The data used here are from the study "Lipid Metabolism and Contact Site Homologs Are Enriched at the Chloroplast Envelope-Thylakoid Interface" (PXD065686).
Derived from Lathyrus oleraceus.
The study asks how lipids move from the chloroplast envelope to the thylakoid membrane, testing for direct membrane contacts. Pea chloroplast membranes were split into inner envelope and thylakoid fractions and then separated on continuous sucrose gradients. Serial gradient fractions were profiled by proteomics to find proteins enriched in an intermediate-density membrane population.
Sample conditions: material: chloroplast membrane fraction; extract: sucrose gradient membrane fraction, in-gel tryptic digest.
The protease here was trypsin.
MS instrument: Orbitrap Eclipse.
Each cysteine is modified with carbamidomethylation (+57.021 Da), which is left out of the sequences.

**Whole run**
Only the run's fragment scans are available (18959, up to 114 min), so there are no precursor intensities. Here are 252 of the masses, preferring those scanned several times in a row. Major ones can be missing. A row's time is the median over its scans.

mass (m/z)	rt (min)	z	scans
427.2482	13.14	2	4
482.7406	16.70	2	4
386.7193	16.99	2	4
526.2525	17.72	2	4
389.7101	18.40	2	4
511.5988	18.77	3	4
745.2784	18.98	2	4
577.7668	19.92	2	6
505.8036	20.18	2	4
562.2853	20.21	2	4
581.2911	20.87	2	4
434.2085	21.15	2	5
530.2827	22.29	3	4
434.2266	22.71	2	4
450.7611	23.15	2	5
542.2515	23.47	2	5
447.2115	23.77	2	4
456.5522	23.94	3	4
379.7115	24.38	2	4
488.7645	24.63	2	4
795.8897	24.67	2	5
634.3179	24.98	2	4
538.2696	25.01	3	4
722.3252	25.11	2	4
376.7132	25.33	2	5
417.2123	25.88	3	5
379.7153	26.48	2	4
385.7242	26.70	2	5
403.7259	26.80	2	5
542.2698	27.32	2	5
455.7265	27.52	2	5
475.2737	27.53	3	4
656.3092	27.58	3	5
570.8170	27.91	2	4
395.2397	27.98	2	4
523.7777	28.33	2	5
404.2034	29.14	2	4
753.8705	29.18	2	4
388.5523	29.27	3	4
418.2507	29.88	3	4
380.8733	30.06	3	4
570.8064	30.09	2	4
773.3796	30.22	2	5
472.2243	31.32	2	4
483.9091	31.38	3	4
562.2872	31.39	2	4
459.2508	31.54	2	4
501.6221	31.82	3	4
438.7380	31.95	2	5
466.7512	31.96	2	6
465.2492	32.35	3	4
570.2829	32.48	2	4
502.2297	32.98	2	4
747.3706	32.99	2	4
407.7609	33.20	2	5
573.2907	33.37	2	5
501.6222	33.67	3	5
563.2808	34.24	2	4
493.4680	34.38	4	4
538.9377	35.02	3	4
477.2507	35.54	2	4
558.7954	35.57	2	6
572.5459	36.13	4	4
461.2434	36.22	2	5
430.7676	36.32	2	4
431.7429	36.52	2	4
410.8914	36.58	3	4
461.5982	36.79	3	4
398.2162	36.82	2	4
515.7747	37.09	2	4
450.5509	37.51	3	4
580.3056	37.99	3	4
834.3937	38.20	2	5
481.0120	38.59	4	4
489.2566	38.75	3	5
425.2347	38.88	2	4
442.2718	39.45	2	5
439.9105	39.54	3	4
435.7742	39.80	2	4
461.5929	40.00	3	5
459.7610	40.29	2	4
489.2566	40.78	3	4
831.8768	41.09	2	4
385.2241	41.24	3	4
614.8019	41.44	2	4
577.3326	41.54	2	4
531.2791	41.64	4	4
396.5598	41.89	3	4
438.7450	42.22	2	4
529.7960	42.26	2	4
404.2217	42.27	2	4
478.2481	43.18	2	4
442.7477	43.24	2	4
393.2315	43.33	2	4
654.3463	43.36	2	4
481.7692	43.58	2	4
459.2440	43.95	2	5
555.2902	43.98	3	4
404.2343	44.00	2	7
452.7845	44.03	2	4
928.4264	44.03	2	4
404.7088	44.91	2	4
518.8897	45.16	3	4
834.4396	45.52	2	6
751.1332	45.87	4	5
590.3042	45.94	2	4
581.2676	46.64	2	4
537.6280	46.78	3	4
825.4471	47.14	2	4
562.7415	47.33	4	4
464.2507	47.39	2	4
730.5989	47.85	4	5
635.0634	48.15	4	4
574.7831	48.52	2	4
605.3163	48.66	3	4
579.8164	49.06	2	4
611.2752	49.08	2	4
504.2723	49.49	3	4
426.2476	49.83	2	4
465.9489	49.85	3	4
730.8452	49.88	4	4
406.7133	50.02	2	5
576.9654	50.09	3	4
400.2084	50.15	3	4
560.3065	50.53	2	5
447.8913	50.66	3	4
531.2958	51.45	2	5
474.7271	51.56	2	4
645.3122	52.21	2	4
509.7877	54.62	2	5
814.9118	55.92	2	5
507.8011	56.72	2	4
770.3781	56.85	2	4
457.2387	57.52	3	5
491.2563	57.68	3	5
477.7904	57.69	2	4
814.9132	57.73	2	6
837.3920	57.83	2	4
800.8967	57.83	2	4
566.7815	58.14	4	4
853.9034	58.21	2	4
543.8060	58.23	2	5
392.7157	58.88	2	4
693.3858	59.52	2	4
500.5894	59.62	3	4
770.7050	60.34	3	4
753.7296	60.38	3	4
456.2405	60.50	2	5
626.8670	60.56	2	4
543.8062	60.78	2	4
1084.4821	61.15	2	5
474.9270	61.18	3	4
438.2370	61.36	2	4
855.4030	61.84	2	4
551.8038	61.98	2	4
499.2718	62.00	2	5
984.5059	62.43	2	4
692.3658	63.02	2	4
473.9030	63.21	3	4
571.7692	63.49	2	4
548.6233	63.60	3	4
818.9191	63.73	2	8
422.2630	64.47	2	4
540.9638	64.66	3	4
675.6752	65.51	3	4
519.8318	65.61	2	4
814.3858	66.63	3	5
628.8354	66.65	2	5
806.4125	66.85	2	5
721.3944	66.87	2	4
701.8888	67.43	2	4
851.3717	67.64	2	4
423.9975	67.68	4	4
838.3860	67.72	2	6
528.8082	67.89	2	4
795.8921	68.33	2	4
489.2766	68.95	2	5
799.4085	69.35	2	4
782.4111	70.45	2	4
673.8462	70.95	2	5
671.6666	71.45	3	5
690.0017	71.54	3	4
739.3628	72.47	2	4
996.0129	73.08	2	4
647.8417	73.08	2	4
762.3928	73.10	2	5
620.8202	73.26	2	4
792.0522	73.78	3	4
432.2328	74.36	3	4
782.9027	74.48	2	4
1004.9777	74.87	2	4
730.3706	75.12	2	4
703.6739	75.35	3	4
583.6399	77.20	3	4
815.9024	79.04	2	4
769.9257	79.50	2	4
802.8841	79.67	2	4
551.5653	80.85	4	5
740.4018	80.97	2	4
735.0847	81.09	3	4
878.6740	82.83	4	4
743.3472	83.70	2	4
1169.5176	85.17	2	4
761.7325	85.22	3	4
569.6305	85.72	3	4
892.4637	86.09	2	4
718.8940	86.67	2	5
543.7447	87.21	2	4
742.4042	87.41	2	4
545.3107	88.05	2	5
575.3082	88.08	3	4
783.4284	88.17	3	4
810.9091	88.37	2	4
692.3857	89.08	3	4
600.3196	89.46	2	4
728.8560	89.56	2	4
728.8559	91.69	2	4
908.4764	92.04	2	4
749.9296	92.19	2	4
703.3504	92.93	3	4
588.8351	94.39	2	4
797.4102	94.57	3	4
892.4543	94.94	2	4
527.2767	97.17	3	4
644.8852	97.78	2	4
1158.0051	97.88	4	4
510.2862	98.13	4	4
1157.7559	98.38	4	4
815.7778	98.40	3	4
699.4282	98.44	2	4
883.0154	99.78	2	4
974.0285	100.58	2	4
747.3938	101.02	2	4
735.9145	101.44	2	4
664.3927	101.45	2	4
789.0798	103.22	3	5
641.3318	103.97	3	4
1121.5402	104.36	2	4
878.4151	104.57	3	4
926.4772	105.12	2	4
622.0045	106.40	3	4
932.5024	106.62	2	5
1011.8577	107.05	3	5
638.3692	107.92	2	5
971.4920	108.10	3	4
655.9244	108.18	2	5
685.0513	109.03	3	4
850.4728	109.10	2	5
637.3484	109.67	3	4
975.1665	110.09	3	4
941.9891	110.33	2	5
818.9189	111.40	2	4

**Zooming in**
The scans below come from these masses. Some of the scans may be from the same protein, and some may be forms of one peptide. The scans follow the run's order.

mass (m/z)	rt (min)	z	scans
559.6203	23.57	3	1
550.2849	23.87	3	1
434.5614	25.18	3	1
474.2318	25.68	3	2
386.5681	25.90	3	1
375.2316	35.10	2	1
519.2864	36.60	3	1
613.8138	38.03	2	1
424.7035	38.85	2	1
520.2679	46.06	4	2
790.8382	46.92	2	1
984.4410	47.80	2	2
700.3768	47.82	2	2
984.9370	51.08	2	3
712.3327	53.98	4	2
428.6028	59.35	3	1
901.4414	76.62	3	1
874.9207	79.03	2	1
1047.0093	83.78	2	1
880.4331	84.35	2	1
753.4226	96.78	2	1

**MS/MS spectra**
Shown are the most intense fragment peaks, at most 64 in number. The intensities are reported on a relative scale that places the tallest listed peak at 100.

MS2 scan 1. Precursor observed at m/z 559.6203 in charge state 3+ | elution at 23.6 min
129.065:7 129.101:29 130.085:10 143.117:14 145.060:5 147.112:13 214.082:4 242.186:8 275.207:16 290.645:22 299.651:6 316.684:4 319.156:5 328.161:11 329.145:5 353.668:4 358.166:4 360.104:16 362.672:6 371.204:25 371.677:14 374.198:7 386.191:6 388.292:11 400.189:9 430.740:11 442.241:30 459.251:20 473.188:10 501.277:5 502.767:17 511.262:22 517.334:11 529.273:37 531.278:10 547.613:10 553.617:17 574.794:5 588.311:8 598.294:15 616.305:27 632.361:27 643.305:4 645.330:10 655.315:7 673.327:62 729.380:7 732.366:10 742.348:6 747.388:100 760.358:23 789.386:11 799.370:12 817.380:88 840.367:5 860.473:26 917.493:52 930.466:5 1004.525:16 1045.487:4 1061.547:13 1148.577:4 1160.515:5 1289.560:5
Best match: RVDASSGSGLDDELKK
P(correct): 99%
Other contenders: none found
From: Acetyl-coenzyme A carboxylase carboxyl transferase subunit alpha, chloroplastic (ACCA, Q41008)
Assignments: y(1)-18 at 129.101; y(1)-17 at 130.085; int(SG) at 145.060; y(1) at 147.112; int(LK) at 242.186; y(2) at 275.207; b(6)-18(2+) at 299.651; y(5)(2+) at 316.684; b(7)-18(2+) at 328.161; int(DDE) at 360.104; b(3) at 371.204; b(8)-18(2+) at 371.677; y(6)(2+) at 374.198; y(3) at 388.292; b(9)-18(2+) at 400.189; y(7)(2+) at 430.740; b(4) at 442.241; y(8)(2+) at 459.251; int(LDDE) at 473.188; a(5) at 501.277; y(9)(2+) at 502.767; b(5)-18 at 511.262; y(4) at 517.334; b(5) at 529.273; y(10)(2+) at 531.278; precursor-18(3+) at 553.617; y(11)(2+) at 574.794; a(6) at 588.311; b(6)-18 at 598.294; b(6) at 616.305; y(5) at 632.361; a(7) at 645.330; b(7)-18 at 655.315; b(7) at 673.327; y(6)-18 at 729.380; a(8) at 732.366; b(8)-18 at 742.348; y(6) at 747.388; b(8) at 760.358; a(9) at 789.386; b(9)-18 at 799.370; b(9) at 817.380; y(7) at 860.473; y(8) at 917.493; b(10) at 930.466; y(9) at 1004.525; b(11) at 1045.487; y(10) at 1061.547; y(11) at 1148.577; b(12) at 1160.515; b(13) at 1289.560

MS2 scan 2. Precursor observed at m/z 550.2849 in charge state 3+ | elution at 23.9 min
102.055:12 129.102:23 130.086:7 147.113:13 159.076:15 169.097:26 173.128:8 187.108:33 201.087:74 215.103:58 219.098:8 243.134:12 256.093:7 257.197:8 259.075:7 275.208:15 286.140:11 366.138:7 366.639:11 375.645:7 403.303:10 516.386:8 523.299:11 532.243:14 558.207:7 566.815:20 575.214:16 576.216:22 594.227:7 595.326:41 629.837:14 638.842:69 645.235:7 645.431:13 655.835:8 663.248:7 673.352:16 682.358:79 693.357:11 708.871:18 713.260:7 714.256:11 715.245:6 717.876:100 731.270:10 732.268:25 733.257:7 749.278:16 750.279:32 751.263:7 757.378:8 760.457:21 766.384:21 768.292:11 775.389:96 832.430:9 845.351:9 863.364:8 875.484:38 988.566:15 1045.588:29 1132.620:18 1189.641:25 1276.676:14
Best match: VDASSGSGLDDELKKK
P(correct): 99%
Other contenders: none found
From: Acetyl-coenzyme A carboxylase carboxyl transferase subunit alpha, chloroplastic (ACCA, Q41008)
Assignments: immonium E at 102.055; y(1)-18 at 129.102; y(1)-17 at 130.086; y(1) at 147.113; int(AS) at 159.076; a(2) at 187.108; b(2) at 215.103; int(EL) at 243.134; y(2)-18 at 257.197; y(2) at 275.208; b(3) at 286.140; y(3) at 403.303; y(4) at 516.386; y(9)(2+) at 523.299; y(10)(2+) at 566.815; y(11)(2+) at 595.326; y(12)-18(2+) at 629.837; y(12)(2+) at 638.842; y(5) at 645.431; y(13)-18(2+) at 673.352; y(13)(2+) at 682.358; y(14)-18(2+) at 708.871; y(14)(2+) at 717.876; y(6) at 760.457; y(15)-18(2+) at 766.384; y(15)(2+) at 775.389; y(7) at 875.484; y(8) at 988.566; y(9) at 1045.588; y(10) at 1132.620; y(11) at 1189.641; y(12) at 1276.676

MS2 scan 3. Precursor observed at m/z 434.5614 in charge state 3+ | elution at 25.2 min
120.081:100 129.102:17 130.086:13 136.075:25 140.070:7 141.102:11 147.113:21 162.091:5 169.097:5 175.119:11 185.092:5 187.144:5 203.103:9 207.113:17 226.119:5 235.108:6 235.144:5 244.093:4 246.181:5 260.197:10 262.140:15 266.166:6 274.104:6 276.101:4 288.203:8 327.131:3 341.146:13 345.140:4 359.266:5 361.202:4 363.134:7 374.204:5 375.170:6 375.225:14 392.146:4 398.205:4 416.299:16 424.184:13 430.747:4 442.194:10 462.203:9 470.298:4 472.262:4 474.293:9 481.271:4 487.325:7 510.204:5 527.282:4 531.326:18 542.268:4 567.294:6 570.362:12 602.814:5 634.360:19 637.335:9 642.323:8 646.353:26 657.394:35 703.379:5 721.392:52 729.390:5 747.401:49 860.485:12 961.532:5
Best match: PAGDTLTDDKLR
P(correct): 99%
Other contenders: none found
From: Acetyl-coenzyme A carboxylase carboxyl transferase subunit alpha, chloroplastic (ACCA, Q41008)
Assignments: a(2) at 141.102; b(2) at 169.097; y(1) at 175.119; b(3) at 226.119; int(AGD) at 244.093; y(4)(2+) at 266.166; int(GDT) at 274.104; y(2) at 288.203; b(4) at 341.146; int(AGDT) at 345.140; y(6)(2+) at 374.204; y(3) at 416.299; b(5)-18 at 424.184; y(7)(2+) at 430.747; b(5) at 442.194; y(8)-18(2+) at 472.262; y(8)(2+) at 481.271; y(4) at 531.326; y(10)(2+) at 567.294; y(11)(2+) at 602.814; y(5) at 646.353; y(6)-18 at 729.390; y(6) at 747.401; y(7) at 860.485; y(8) at 961.532

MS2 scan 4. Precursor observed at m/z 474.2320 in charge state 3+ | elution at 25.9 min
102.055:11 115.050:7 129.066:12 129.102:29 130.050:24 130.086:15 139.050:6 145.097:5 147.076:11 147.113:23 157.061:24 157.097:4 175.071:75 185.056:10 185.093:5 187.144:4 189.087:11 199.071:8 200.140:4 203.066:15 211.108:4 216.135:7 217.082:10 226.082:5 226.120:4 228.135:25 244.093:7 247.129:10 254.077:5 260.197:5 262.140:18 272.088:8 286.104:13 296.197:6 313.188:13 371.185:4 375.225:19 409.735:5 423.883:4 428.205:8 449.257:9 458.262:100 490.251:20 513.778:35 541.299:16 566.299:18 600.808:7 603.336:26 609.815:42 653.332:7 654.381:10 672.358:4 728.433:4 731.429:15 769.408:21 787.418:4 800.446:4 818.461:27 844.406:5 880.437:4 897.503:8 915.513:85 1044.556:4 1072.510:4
Best match: DSSSEPSKLDLDK
P(correct): 99%
Other contenders: none found
From: Acetyl-coenzyme A carboxylase carboxyl transferase subunit alpha, chloroplastic (ACCA, Q41008)
Assignments: immonium E at 102.055; y(1)-18 at 129.102; y(1)-17 at 130.086; y(1) at 147.113; int(PS-28) at 157.097; a(2) at 175.071; b(2)-18 at 185.056; int(PS) at 185.093; int(SE-28) at 189.087; int(SE-18) at 199.071; b(2) at 203.066; int(SK) at 216.135; int(SE) at 217.082; y(2) at 262.140; b(3)-18 at 272.088; int(PSK) at 313.188; y(3) at 375.225; y(7)(2+) at 409.735; y(8)-18(2+) at 449.257; y(8)(2+) at 458.262; y(4) at 490.251; y(9)-18(2+) at 513.778; int(PSKLD) at 541.299; y(10)(2+) at 566.299; y(11)-18(2+) at 600.808; y(5) at 603.336; y(11)(2+) at 609.815; y(12)(2+) at 653.332; int(PSKLDL) at 654.381; y(6) at 731.429; y(7)-18 at 800.446; y(7) at 818.461; y(8)-18 at 897.503; y(8) at 915.513; y(9) at 1044.556

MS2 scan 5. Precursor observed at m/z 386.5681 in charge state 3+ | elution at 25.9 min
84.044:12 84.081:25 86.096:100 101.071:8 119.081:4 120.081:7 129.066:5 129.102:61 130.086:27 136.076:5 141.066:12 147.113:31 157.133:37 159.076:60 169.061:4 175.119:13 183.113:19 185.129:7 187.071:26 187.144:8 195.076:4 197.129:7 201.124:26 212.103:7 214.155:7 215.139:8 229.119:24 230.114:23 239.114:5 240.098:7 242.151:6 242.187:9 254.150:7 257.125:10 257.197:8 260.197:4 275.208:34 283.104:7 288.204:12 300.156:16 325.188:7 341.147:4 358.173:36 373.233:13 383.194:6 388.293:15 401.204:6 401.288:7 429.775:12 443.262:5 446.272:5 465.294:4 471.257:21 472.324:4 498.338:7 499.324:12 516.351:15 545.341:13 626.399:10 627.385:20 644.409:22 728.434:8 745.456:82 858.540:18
Best match: IDALTQQIKK
P(correct): 99%
Other contenders: none found
From: Acetyl-coenzyme A carboxylase carboxyl transferase subunit alpha, chloroplastic (ACCA, Q41008)
Assignments: immonium Q-17 at 84.044; immonium K-17 at 84.081; immonium L/I at 86.096; immonium Q at 101.071; y(1)-18 at 129.102; y(1)-17 at 130.086; y(1) at 147.113; int(AL-28) at 157.133; int(DA-28) at 159.076; int(AL) at 185.129; int(DA) at 187.071; int(LT-28) at 187.144; int(LT-18) at 197.129; a(2) at 201.124; int(TQ-18) at 212.103; int(QI-28) at 214.155; int(LT) at 215.139; b(2) at 229.119; int(TQ) at 230.114; int(QI) at 242.151; int(IK) at 242.187; int(QQ) at 257.125; y(2)-18 at 257.197; y(2) at 275.208; b(3) at 300.156; int(TQQ) at 358.173; y(6)(2+) at 373.233; y(3) at 388.293; int(DALT) at 401.204; y(7)(2+) at 429.775; y(8)(2+) at 465.294; int(LTQQ) at 471.257; y(4)-18 at 498.338; y(4)-17 at 499.324; y(4) at 516.351; y(5)-17 at 627.385; y(5) at 644.409; y(6)-17 at 728.434; y(6) at 745.456; y(7) at 858.540

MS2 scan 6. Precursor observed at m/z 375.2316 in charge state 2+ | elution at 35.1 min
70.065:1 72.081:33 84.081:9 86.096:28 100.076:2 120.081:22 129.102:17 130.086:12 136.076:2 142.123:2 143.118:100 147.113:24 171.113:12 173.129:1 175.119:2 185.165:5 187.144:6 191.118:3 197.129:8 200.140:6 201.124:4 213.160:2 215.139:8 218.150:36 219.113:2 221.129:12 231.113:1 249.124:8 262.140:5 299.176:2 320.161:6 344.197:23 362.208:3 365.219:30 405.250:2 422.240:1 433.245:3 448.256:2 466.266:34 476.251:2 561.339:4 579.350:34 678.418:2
Best match: AVITFAK
P(correct): 99%
Other contenders: none found
From: Cadmium/zinc-transporting ATPase hma1 (KIW84_042571, A0A9D4XBI5)
Assignments: immonium V at 72.081; immonium K-17 at 84.081; immonium L/I at 86.096; immonium F at 120.081; y(1)-18 at 129.102; y(1)-17 at 130.086; a(2) at 143.118; y(1) at 147.113; b(2) at 171.113; int(VI-28) at 185.165; int(IT-28) at 187.144; int(FA-28) at 191.118; int(IT-18) at 197.129; y(2)-18 at 200.140; y(2)-17 at 201.124; int(VI) at 213.160; int(IT) at 215.139; y(2) at 218.150; int(FA) at 219.113; int(TF-28) at 221.129; int(TF-18) at 231.113; int(TF) at 249.124; int(TFA) at 320.161; int(ITF-18) at 344.197; int(ITF) at 362.208; y(3) at 365.219; int(ITFA) at 433.245; y(4)-18 at 448.256; y(4) at 466.266; y(5)-18 at 561.339; y(5) at 579.350; y(6) at 678.418

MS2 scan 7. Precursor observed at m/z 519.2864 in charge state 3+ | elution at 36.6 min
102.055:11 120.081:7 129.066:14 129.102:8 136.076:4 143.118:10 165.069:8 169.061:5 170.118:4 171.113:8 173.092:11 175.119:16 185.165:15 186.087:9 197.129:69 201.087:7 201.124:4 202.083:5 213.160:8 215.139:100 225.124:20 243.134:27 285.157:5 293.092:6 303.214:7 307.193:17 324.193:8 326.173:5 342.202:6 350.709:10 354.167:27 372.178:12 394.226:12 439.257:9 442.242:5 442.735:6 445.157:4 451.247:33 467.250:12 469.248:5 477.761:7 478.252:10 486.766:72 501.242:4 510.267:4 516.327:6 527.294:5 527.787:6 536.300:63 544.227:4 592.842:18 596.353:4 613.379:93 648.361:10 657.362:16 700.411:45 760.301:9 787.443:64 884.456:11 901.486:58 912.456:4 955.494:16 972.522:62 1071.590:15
Best match: EIEIVANSSPNVKR
P(correct): 99%
Other contenders: none found
From: Acetyl-coenzyme A carboxylase carboxyl transferase subunit alpha, chloroplastic (ACCA, Q41008)
Assignments: a(1) at 102.055; int(VA-28) at 143.118; int(VA) at 171.113; y(1) at 175.119; int(IV-28) at 185.165; int(AN) at 186.087; int(NS) at 202.083; int(IV) at 213.160; a(2) at 215.139; b(2)-18 at 225.124; b(2) at 243.134; int(VAN) at 285.157; y(2) at 303.214; y(5)(2+) at 307.193; int(EIV-18) at 324.193; int(EIV) at 342.202; y(6)(2+) at 350.709; b(3)-18 at 354.167; b(3) at 372.178; y(7)(2+) at 394.226; y(8)-18(2+) at 442.242; y(8)-17(2+) at 442.735; y(8)(2+) at 451.247; b(4)-18 at 467.250; y(9)-18(2+) at 477.761; y(9)-17(2+) at 478.252; y(9)(2+) at 486.766; y(4) at 516.327; y(10)-18(2+) at 527.294; y(10)-17(2+) at 527.787; y(10)(2+) at 536.300; y(11)(2+) at 592.842; y(5)-17 at 596.353; y(5) at 613.379; y(12)-18(2+) at 648.361; y(12)(2+) at 657.362; y(6) at 700.411; y(7) at 787.443; y(8)-17 at 884.456; y(8) at 901.486; y(9)-17 at 955.494; y(9) at 972.522; y(10) at 1071.590

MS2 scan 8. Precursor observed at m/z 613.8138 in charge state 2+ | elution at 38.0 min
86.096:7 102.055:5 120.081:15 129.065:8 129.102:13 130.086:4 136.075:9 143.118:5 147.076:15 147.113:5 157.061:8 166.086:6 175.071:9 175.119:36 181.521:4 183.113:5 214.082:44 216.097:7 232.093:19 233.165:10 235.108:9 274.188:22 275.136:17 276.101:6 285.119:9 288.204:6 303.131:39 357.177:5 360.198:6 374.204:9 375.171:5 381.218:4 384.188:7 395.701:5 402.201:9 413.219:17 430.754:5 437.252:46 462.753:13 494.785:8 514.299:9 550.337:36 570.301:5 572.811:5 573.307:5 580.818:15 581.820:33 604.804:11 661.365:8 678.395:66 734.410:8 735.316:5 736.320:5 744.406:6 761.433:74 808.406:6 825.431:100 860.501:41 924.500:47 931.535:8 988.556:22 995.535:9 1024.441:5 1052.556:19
Best match: SSGAVM(ox)QLYVR
P(correct): 99%
Other contenders: none found
From: MPN domain-containing protein (KIW84_020152, A0A9D4Y6M4)
Assignments: immonium L/I at 86.096; int(GA) at 129.065; immonium Y at 136.075; a(2) at 147.076; b(2)-18 at 157.061; b(2) at 175.071; y(1) at 175.119; b(3)-18 at 214.082; int(SGA) at 216.097; b(3) at 232.093; y(2) at 274.188; a(4) at 275.136; int(M(ox)Q) at 276.101; b(4)-18 at 285.119; b(4) at 303.131; a(5) at 374.204; int(VM(ox)Q) at 375.171; y(6)-64(2+) at 381.218; b(5)-18 at 384.188; b(5) at 402.201; y(6)(2+) at 413.219; y(7)-64(2+) at 430.754; y(3) at 437.252; y(7)(2+) at 462.753; y(4) at 550.337; y(10)(2+) at 570.301; precursor-64(2+) at 581.820; precursor-18(2+) at 604.804; y(5)-17 at 661.365; y(5) at 678.395; y(6)-64 at 761.433; y(6)-17 at 808.406; y(6) at 825.431; y(7)-64 at 860.501; y(7) at 924.500; y(8)-64 at 931.535; y(9)-64 at 988.556; y(8) at 995.535; y(9) at 1052.556

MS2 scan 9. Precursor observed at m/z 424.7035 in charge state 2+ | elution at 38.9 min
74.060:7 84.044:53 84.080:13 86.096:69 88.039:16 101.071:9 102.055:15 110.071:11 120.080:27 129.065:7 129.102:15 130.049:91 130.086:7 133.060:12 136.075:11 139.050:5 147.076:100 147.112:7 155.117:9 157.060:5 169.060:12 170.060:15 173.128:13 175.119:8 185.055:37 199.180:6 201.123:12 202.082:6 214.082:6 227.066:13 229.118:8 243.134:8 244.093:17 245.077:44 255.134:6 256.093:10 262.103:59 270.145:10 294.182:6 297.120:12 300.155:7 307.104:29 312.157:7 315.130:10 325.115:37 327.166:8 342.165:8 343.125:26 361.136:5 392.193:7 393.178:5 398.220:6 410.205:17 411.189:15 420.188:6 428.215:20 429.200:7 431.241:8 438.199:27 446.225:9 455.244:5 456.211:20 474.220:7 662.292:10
Best match: EGSSLLDQ
P(correct): 99%
Other contenders: none found
From: Plastoglobulin-1, chloroplastic (PG1, Q9ZP40)
Assignments: immonium E-18 at 84.044; immonium L/I at 86.096; immonium D at 88.039; immonium Q at 101.071; a(1) at 102.055; y(1)-18 at 129.065; y(1)-17 at 130.049; y(1) at 147.076; b(2)-18 at 169.060; int(SL-28) at 173.128; int(SL) at 201.123; int(LD) at 229.118; y(2)-18 at 244.093; y(2)-17 at 245.077; b(3)-18 at 256.093; y(2) at 262.103; b(4)-18 at 343.125; b(4) at 361.136; a(5) at 446.225; b(5)-18 at 456.211; b(5) at 474.220

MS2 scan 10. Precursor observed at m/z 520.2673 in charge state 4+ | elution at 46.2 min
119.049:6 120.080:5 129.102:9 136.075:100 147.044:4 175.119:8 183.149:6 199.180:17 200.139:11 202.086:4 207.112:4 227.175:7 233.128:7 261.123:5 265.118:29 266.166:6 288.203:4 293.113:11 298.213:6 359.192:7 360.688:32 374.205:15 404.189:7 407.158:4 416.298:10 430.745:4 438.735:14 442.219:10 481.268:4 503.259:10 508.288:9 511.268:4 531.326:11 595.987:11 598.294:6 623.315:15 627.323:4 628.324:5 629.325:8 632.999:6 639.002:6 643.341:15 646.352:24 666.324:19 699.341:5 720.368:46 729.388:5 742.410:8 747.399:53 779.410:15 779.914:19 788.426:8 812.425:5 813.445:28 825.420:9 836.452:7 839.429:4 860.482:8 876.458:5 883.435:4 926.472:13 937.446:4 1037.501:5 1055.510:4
Relative to scan 3, the neutral mass is about 776.38 Da heavier. The peaks in common include scan 3's y(4), y(4)(2+), y(5), y(6), y(6)(2+), y(7), y(7)(2+) and y(8)(2+).
Best match: YENLTRPAGDTLTDDKLR
P(correct): 99%
Other contenders: none found
From: Acetyl-coenzyme A carboxylase carboxyl transferase subunit alpha, chloroplastic (ACCA, Q41008)
Assignments: immonium Y at 136.075; y(1) at 175.119; y(3)-17(2+) at 200.139; a(2) at 265.118; y(4)(2+) at 266.166; y(2) at 288.203; b(2) at 293.113; y(6)(2+) at 374.205; b(3) at 407.158; y(3) at 416.298; y(7)(2+) at 430.745; y(8)(2+) at 481.268; y(4) at 531.326; y(16)(3+) at 595.987; y(5)-17 at 629.325; y(17)(3+) at 639.002; y(5) at 646.352; y(13)(2+) at 729.388; y(6) at 747.399; y(14)(2+) at 779.914; y(15)(2+) at 836.452; y(7) at 860.482

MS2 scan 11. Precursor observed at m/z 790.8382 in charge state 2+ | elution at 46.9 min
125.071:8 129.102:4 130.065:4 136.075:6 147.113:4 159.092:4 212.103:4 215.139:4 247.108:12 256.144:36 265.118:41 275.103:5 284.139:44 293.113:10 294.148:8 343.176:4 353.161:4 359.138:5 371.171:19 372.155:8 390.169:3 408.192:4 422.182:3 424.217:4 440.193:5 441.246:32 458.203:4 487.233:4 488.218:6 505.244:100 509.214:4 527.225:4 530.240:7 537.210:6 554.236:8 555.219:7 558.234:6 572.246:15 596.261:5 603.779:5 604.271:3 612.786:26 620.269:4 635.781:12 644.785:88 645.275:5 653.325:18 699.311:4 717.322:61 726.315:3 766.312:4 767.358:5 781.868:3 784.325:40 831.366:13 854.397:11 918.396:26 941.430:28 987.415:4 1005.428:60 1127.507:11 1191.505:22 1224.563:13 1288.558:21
Best match: EYPWSSNPDPNM(ox)K
P(correct): 99%
Other contenders: none found
From: Acetyl-coenzyme A carboxylase carboxyl transferase subunit alpha, chloroplastic (ACCA, Q41008)
Assignments: y(1)-18 at 129.102; immonium Y at 136.075; y(1) at 147.113; immonium W at 159.092; int(NP) at 212.103; int(PW-28) at 256.144; a(2) at 265.118; b(2)-18 at 275.103; int(PW) at 284.139; b(2) at 293.113; y(2) at 294.148; int(PWS-18) at 353.161; int(PNM(ox)) at 359.138; int(PWS) at 371.171; b(3)-18 at 372.155; b(3) at 390.169; y(3) at 408.192; y(4)-64 at 441.246; int(PWSS) at 458.203; y(4)-18 at 487.233; y(4)-17 at 488.218; y(4) at 505.244; b(4)-18 at 558.234; int(PWSSN) at 572.246; y(10)(2+) at 596.261; y(11)-64(2+) at 612.786; y(5) at 620.269; y(11)-18(2+) at 635.781; y(11)(2+) at 644.785; y(6)-64 at 653.325; y(6)-18 at 699.311; y(6) at 717.322; y(12)(2+) at 726.315; y(7) at 831.366; y(8)-64 at 854.397; y(8) at 918.396; y(9)-64 at 941.430; y(9)-18 at 987.415; y(9) at 1005.428; y(10)-64 at 1127.507; y(10) at 1191.505; y(11)-64 at 1224.563; y(11) at 1288.558

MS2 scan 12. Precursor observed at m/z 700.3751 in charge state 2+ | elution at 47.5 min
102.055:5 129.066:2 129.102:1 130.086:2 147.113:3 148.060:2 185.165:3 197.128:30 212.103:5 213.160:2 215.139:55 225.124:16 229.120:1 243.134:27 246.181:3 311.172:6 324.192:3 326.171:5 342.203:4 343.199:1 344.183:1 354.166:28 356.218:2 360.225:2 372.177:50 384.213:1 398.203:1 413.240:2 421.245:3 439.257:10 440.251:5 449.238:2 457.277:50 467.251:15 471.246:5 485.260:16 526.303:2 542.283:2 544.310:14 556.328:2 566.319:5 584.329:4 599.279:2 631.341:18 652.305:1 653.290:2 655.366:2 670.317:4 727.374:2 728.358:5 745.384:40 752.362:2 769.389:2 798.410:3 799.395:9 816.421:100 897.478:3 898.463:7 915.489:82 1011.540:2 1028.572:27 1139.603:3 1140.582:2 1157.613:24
Relative to scan 7, the neutral mass is about 156.10 Da lighter. Shared peaks include scan 7's b(2) and b(3). Moved by the same mass: that scan's y(2) to 147.113 (y(1) here), y(4) to 360.225 (y(3) here), y(5) to 457.277 (y(4) here), y(6) to 544.310 (y(5) here), y(7) to 631.341 (y(6) here).
Best match: EIEIVANSSPNVK
P(correct): 99%
Other contenders: none found
From: Acetyl-coenzyme A carboxylase carboxyl transferase subunit alpha, chloroplastic (ACCA, Q41008)
Assignments: a(1) at 102.055; y(1)-18 at 129.102; y(1)-17 at 130.086; y(1) at 147.113; int(IV-28) at 185.165; int(PN) at 212.103; int(IV) at 213.160; a(2) at 215.139; b(2)-18 at 225.124; b(2) at 243.134; y(2) at 246.181; int(PNV) at 311.172; int(EIV-18) at 324.192; int(EIV) at 342.203; y(3)-17 at 343.199; a(3) at 344.183; b(3)-18 at 354.166; int(IEI) at 356.218; y(3) at 360.225; b(3) at 372.177; int(SPNV) at 398.203; int(EIVA) at 413.240; y(4)-17 at 440.251; y(9)-18(2+) at 449.238; y(4) at 457.277; b(4)-18 at 467.251; b(4) at 485.260; y(5)-18 at 526.303; y(5) at 544.310; b(5)-18 at 566.319; b(5) at 584.329; y(6) at 631.341; b(6) at 655.366; y(7)-18 at 727.374; y(7)-17 at 728.358; y(7) at 745.384; y(8)-18 at 798.410; y(8)-17 at 799.395; y(8) at 816.421; y(9)-18 at 897.478; y(9)-17 at 898.463; y(9) at 915.489; y(10)-17 at 1011.540; y(10) at 1028.572; y(11)-18 at 1139.603; y(11)-17 at 1140.582; y(11) at 1157.613

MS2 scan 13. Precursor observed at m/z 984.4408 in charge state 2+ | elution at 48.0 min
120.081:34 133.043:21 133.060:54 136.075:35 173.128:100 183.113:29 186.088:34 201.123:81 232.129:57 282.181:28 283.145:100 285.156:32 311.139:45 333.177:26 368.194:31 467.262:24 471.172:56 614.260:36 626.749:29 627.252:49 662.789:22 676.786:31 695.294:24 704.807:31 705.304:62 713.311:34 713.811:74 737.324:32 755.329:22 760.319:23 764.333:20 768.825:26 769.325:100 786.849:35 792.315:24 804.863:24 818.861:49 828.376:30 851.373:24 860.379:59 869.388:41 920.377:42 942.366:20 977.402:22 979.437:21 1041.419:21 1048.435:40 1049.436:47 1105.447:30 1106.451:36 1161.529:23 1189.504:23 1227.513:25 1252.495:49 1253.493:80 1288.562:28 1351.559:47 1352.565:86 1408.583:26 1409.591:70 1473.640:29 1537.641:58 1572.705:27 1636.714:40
Best match: FYCSPHQGAGM(ox)VGQVTVN
P(correct): 99%
Other contenders: none found
From: Plastocyanin, chloroplastic (PETE, P16002)
Assignments: immonium F at 120.081; immonium C(cam) at 133.043; y(1) at 133.060; immonium Y at 136.075; int(GAG) at 186.088; y(2) at 232.129; a(2) at 283.145; int(VGQ) at 285.156; b(2) at 311.139; y(3) at 333.177; b(3) at 471.172; b(11)(2+) at 626.749; b(14)-17(2+) at 760.319; b(14)(2+) at 768.825; b(6) at 792.315; b(7) at 920.377; b(8) at 977.402; b(9) at 1048.435; b(9) 13C at 1049.436; b(10) at 1105.447; b(10) 13C at 1106.451; b(11) at 1252.495; b(12) at 1351.559; b(13) at 1408.583

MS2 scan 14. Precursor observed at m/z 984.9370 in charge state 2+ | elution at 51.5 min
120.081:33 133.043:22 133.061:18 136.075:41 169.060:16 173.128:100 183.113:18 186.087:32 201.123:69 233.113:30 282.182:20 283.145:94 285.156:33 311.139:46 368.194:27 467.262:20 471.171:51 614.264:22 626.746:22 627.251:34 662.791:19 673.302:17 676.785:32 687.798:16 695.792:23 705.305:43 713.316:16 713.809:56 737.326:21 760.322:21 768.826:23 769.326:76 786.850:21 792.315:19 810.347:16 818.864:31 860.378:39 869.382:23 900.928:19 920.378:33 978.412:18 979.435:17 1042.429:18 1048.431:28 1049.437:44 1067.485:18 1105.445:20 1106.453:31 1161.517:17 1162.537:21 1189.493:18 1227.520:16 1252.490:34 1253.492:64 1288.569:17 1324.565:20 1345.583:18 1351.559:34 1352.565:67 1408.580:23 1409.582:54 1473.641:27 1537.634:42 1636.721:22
Against scan 13, the neutral mass is about 0.99 Da heavier. Recurring here: that scan's b(7), b(9), b(10), b(11), b(11)(2+), b(12), b(13) and y(1). Moved by the same mass, divided by the ion's charge: scan 13's b(14)(2+) to 769.326.
Best match: FYCSPHQGAGM(ox)VGQ(deam)VTVN
P(correct): 85%
Other contenders: FYCSPHQGAGM(ox)VGQVTVN(deam) 10%
The fragments leave the site open.
From: Plastocyanin, chloroplastic (PETE, P16002)
Assignments for the first candidate: immonium F at 120.081; immonium C(cam) at 133.043; y(1) at 133.061; immonium Y at 136.075; int(GAG) at 186.087; a(2) at 283.145; b(2) at 311.139; b(3) at 471.171; b(11)(2+) at 626.746; b(11)(2+) 13C at 627.251; b(13)-18(2+) at 695.792; b(14)-18(2+) at 760.322; b(14)(2+) at 769.326; b(6) at 792.315; b(15)-17(2+) at 810.347; b(15)(2+) at 818.864; b(16)-18(2+) at 860.378; b(16)(2+) at 869.382; b(7) at 920.378; b(9) at 1048.431; b(10) at 1105.445; b(11) at 1252.490; b(12) at 1351.559; b(13) at 1408.580; b(14) at 1537.634

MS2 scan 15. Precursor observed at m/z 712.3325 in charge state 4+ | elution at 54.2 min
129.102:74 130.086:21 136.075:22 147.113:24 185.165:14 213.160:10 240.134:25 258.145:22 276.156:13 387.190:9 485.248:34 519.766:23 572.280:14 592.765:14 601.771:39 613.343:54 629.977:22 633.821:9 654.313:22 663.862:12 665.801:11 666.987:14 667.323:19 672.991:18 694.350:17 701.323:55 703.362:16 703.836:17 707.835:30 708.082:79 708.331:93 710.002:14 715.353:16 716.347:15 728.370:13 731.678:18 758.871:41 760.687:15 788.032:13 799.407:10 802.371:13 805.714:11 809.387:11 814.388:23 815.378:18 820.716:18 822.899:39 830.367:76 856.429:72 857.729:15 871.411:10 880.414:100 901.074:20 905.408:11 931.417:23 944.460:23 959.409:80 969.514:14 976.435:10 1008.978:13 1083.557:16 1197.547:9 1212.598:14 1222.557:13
Best match: no peptide assigned
Several fragments fit a peptide of similar m/z: VLENLGADPNNIR, 2+, precursor 712.88. Ions: b(2) at 213.160; y(5) at 613.343; y(6) at 728.370; y(7) at 799.407; y(8) at 856.429; y(9) at 969.514; y(10) at 1083.557; y(11) at 1212.598

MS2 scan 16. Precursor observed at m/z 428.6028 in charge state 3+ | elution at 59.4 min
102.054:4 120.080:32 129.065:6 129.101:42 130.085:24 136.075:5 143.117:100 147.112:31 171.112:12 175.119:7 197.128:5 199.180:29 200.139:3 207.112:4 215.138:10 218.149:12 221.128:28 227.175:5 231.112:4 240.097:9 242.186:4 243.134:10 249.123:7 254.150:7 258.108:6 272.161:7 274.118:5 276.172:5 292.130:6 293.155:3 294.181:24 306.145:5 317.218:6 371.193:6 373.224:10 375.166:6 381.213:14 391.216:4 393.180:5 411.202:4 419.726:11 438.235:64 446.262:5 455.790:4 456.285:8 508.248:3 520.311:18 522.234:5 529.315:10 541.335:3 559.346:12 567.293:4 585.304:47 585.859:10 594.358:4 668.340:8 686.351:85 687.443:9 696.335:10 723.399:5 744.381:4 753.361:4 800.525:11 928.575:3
Best match: LIEQLKLEVAK
P(correct): 99%
Other contenders: none found
From: Acetyl-coenzyme A carboxylase carboxyl transferase subunit alpha, chloroplastic (ACCA, Q41008)
Assignments: immonium E at 102.054; y(1)-18 at 129.101; y(1)-17 at 130.085; y(1) at 147.112; a(2) at 199.180; y(2)-18 at 200.139; y(2) at 218.149; b(2) at 227.175; y(3) at 317.218; int(IEQ) at 371.193; y(4) at 446.262; y(8)-18(2+) at 455.790; y(8)-17(2+) at 456.285; y(9)-18(2+) at 520.311; y(9)(2+) at 529.315; y(5)-18 at 541.335; y(5) at 559.346; y(10)(2+) at 585.859; y(6) at 687.443; y(7) at 800.525; y(8) at 928.575
Probable co-eluting peptide: GLTFGSFK, 2+, precursor 428.73. Ions: b(2) at 171.112; b(3) at 272.161; y(2) at 294.181; y(3) at 381.213; y(4) at 438.235; y(5) at 585.304; y(6) at 686.351

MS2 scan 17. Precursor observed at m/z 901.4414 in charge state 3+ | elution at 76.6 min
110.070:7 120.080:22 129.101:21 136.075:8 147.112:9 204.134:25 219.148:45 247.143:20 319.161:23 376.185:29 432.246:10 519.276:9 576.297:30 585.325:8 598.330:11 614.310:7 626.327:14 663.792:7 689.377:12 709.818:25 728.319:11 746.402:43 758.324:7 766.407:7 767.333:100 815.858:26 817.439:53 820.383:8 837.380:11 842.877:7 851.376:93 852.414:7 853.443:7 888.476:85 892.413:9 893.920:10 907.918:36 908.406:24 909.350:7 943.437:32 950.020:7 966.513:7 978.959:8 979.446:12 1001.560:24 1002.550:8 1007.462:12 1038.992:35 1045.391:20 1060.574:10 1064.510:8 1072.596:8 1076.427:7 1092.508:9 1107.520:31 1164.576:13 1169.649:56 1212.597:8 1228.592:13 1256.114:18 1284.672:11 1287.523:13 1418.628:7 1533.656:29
Best match: FVELHGDREGYDDPAIAAGLGSIDGK
P(correct): 99%
Other contenders: none found
From: Acetyl-coenzyme A carboxylase carboxyl transferase subunit alpha, chloroplastic (ACCA, Q41008)
Assignments: immonium H at 110.070; immonium F at 120.080; y(1)-18 at 129.101; immonium Y at 136.075; y(1) at 147.112; y(2) at 204.134; a(2) at 219.148; b(2) at 247.143; y(3) at 319.161; b(3) at 376.185; y(4) at 432.246; y(5) at 519.276; y(6) at 576.297; y(13)(2+) at 585.325; a(5) at 598.330; b(5) at 626.327; y(7) at 689.377; b(12)(2+) at 709.818; y(8) at 746.402; b(13)-18(2+) at 758.324; b(13)(2+) at 767.333; b(14)(2+) at 815.858; y(9) at 817.439; b(15)(2+) at 851.376; y(25)(3+) at 852.414; y(10) at 888.476; b(16)(2+) at 907.918; b(17)(2+) at 943.437; b(18)(2+) at 978.959; y(11) at 1001.560; b(19)(2+) at 1007.462; y(21)(2+) at 1038.992; y(12) at 1072.596; b(21)(2+) at 1092.508; y(22)(2+) at 1107.520; y(13) at 1169.649; y(24)(2+) at 1228.592; y(14) at 1284.672; b(12) at 1418.628; b(13) at 1533.656

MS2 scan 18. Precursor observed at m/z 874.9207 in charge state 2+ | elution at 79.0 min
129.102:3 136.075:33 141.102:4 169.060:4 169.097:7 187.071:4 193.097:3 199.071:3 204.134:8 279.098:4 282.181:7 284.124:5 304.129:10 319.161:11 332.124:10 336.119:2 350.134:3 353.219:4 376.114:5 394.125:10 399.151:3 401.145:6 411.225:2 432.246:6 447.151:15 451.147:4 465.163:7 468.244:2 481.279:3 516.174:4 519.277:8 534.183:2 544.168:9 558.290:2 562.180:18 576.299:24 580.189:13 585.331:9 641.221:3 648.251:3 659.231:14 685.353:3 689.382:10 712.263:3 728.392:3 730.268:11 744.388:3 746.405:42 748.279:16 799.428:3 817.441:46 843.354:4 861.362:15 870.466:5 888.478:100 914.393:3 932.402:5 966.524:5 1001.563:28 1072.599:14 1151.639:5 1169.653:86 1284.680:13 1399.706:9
Relative to scan 17, the neutral mass is about 953.48 Da lighter. Recurring here: that scan's y(8), y(9), y(10), y(11), y(12), y(13), y(13)(2+) and y(14). Moved by the same mass: that scan's b(12) to 465.163 (b(4) here), b(13) to 580.189 (b(5) here).
Best match: EGYDDPAIAAGLGSIDGK
P(correct): 99%
Other contenders: none found
From: Acetyl-coenzyme A carboxylase carboxyl transferase subunit alpha, chloroplastic (ACCA, Q41008)
Assignments: y(1)-18 at 129.102; immonium Y at 136.075; int(PA-28) at 141.102; b(2)-18 at 169.060; int(PA) at 169.097; b(2) at 187.071; y(2) at 204.134; int(YD) at 279.098; int(PAI) at 282.181; int(DPA) at 284.124; y(3) at 319.161; b(3)-18 at 332.124; int(GYD) at 336.119; b(3) at 350.134; int(PAIA) at 353.219; int(YDD) at 394.125; int(DDPA) at 399.151; y(4) at 432.246; b(4)-18 at 447.151; int(GYDD) at 451.147; b(4) at 465.163; int(PAIAAG) at 481.279; y(5) at 519.277; y(6)-18 at 558.290; b(5)-18 at 562.180; y(6) at 576.299; b(5) at 580.189; y(13)(2+) at 585.331; b(6)-18 at 659.231; y(7) at 689.382; y(8)-18 at 728.392; b(7)-18 at 730.268; y(8) at 746.405; b(7) at 748.279; y(9)-18 at 799.428; y(9) at 817.441; b(8)-18 at 843.354; b(8) at 861.362; y(10)-18 at 870.466; y(10) at 888.478; b(9)-18 at 914.393; b(9) at 932.402; y(11) at 1001.563; y(12) at 1072.599; y(13)-18 at 1151.639; y(13) at 1169.653; y(14) at 1284.680; y(15) at 1399.706

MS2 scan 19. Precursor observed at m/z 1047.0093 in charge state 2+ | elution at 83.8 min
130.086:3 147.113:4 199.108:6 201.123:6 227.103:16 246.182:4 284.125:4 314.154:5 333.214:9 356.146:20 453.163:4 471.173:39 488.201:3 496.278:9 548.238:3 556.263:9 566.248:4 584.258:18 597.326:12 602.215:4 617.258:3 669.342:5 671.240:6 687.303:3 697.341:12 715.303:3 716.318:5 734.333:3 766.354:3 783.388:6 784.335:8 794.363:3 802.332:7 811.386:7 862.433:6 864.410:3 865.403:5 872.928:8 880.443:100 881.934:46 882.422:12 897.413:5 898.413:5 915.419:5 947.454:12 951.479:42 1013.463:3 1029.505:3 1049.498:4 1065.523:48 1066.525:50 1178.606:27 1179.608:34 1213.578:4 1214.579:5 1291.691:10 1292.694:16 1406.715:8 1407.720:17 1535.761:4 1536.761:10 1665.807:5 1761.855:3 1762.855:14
Best match: ISMPEEDLLNAPGETYSVK
P(correct): 99%
Other contenders: none found
From: Plastocyanin, chloroplastic (PETE, P16002)
Assignments: y(1)-17 at 130.086; y(1) at 147.113; int(PE-28) at 199.108; b(2) at 201.123; int(PE) at 227.103; y(2) at 246.182; int(PGE) at 284.125; b(3)-18 at 314.154; y(3) at 333.214; int(PEE) at 356.146; int(PEED) at 471.173; y(4) at 496.278; int(PGETY) at 548.238; int(PEEDL) at 584.258; y(5) at 597.326; b(6) at 687.303; int(PEEDLL) at 697.341; y(7) at 783.388; b(7) at 802.332; y(8)-18 at 862.433; y(8) at 880.443; b(8) at 915.419; y(9) at 951.479; y(10) at 1065.523; y(10) 13C at 1066.525; y(11) at 1178.606; y(11) 13C at 1179.608; b(11) at 1213.578; b(11) 13C at 1214.579; y(12) at 1291.691; y(13) at 1406.715; y(14) at 1535.761; y(16) at 1761.855

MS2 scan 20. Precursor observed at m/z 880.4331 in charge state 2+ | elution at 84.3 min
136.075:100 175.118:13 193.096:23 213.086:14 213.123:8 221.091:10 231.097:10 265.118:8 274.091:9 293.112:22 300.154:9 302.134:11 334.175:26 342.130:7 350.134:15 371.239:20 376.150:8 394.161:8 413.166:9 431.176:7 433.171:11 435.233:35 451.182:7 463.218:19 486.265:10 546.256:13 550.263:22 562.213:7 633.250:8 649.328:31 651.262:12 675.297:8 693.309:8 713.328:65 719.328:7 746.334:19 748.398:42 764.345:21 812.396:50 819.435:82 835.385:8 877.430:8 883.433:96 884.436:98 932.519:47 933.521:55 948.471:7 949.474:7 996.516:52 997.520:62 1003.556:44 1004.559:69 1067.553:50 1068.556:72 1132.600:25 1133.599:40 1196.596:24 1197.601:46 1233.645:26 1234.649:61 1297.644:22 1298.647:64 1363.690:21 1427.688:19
Best match: LGYETEALAVYDLM(ox)R
P(correct): 99%
Other contenders: none found
From: ATP-dependent Clp protease proteolytic subunit (KIW84_042322, A0A9D4XE19)
Assignments: immonium Y at 136.075; y(1) at 175.118; int(TEA) at 302.134; b(3) at 334.175; int(GYE) at 350.134; y(3)-64 at 371.239; int(DLM(ox)) at 376.150; int(YET) at 394.161; int(ETEA) at 431.176; int(GYET) at 451.182; b(4) at 463.218; y(4)-64 at 486.265; b(5)-18 at 546.256; y(4) at 550.263; y(11)(2+) at 649.328; b(6)-18 at 675.297; b(6) at 693.309; y(5) at 713.328; b(7)-18 at 746.334; y(6)-64 at 748.398; b(7) at 764.345; y(6) at 812.396; y(7)-64 at 819.435; b(8) at 877.430; y(7) at 883.433; y(7) 13C at 884.436; y(8)-64 at 932.519; y(8)-64 13C at 933.521; b(9) at 948.471; b(9) 13C at 949.474; y(8) at 996.516; y(8) 13C at 997.520; y(9)-64 at 1003.556; y(9) at 1067.553; y(10)-64 at 1132.600; y(10) at 1196.596; y(11)-64 at 1233.645; y(11) at 1297.644

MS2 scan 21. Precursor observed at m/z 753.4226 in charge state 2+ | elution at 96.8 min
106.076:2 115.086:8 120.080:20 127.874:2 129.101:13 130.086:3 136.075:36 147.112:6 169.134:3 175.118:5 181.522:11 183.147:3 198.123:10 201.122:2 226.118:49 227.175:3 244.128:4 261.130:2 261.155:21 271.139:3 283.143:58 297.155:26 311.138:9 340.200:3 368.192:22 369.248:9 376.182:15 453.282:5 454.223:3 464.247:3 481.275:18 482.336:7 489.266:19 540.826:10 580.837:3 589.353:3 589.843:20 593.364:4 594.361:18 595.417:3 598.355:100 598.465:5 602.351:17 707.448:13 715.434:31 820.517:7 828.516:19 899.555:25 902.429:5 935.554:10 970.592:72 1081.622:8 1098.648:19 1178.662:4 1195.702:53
Best match: YFPQAAILLLDNK
P(correct): 99%
Other contenders: none found
From: MPN domain-containing protein (KIW84_020152, A0A9D4Y6M4)
Assignments: immonium F at 120.080; y(1)-18 at 129.101; y(1)-17 at 130.086; immonium Y at 136.075; y(1) at 147.112; int(PQ-28) at 198.123; int(PQ) at 226.118; int(IL) at 227.175; y(2)-17 at 244.128; y(2) at 261.155; int(QAA) at 271.139; a(2) at 283.143; int(PQA) at 297.155; b(2) at 311.138; int(PQAA) at 368.192; int(AAIL) at 369.248; y(3) at 376.182; int(PQAAI) at 481.275; y(4) at 489.266; y(10)-18(2+) at 540.826; y(11)-18(2+) at 589.353; y(11)-17(2+) at 589.843; int(PQAAIL) at 594.361; y(11)(2+) at 598.355; y(5) at 602.351; y(6) at 715.434; y(7) at 828.516; y(8) at 899.555; y(9) at 970.592; y(10)-17 at 1081.622; y(10) at 1098.648; y(11) at 1195.702

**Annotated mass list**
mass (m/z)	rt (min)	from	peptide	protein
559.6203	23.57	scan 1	RVDASSGSGLDDELKK	ACCA
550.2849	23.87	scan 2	VDASSGSGLDDELKKK	ACCA
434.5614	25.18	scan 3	PAGDTLTDDKLR	ACCA
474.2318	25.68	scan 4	DSSSEPSKLDLDK	ACCA
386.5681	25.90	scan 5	IDALTQQIKK	ACCA
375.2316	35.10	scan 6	AVITFAK	Cadmium/zinc-transporting ATPase hma1 (A0A9D4XBI5)
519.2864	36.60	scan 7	EIEIVANSSPNVKR	ACCA
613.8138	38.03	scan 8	SSGAVM(ox)QLYVR	MPN domain-containing protein (A0A9D4Y6M4)
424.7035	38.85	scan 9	EGSSLLDQ	PG1
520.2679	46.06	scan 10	YENLTRPAGDTLTDDKLR	ACCA
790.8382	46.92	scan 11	EYPWSSNPDPNM(ox)K	ACCA
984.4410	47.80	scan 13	FYCSPHQGAGM(ox)VGQVTVN	PETE
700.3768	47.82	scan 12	EIEIVANSSPNVK	ACCA
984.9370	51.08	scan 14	FYCSPHQGAGM(ox)VGQ(deam)VTVN (site uncertain)	PETE
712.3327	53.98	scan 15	no label	-
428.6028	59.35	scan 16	LIEQLKLEVAK	ACCA
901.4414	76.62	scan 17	FVELHGDREGYDDPAIAAGLGSIDGK	ACCA
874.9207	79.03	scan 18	EGYDDPAIAAGLGSIDGK	ACCA
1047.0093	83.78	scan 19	ISMPEEDLLNAPGETYSVK	PETE
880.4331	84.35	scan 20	LGYETEALAVYDLM(ox)R	ATP-dependent Clp protease proteolytic subunit (A0A9D4XE19)
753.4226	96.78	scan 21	YFPQAAILLLDNK	MPN domain-containing protein (A0A9D4Y6M4)

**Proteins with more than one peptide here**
- Scans 1, 2, 3, 4, 5, 7, 10, 11, 12, 16, 17 and 18: 12 peptides of Acetyl-coenzyme A carboxylase carboxyl transferase subunit alpha, chloroplastic (ACCA, Q41008). These scans cover residues 59-71, 170-195, 570-582, 721-737, 787-811, 824-833 and 848-865 of its 875 residues.
- Scans 8 and 21: 2 peptides of MPN domain-containing protein (KIW84_020152, A0A9D4Y6M4). These scans cover residues 111-123 and 133-143 of its 204 residues.
- Scans 13, 14 and 19: 2 peptides of Plastocyanin, chloroplastic (PETE, P16002). These scans cover residues 124-142 and 151-168 of its 168 residues.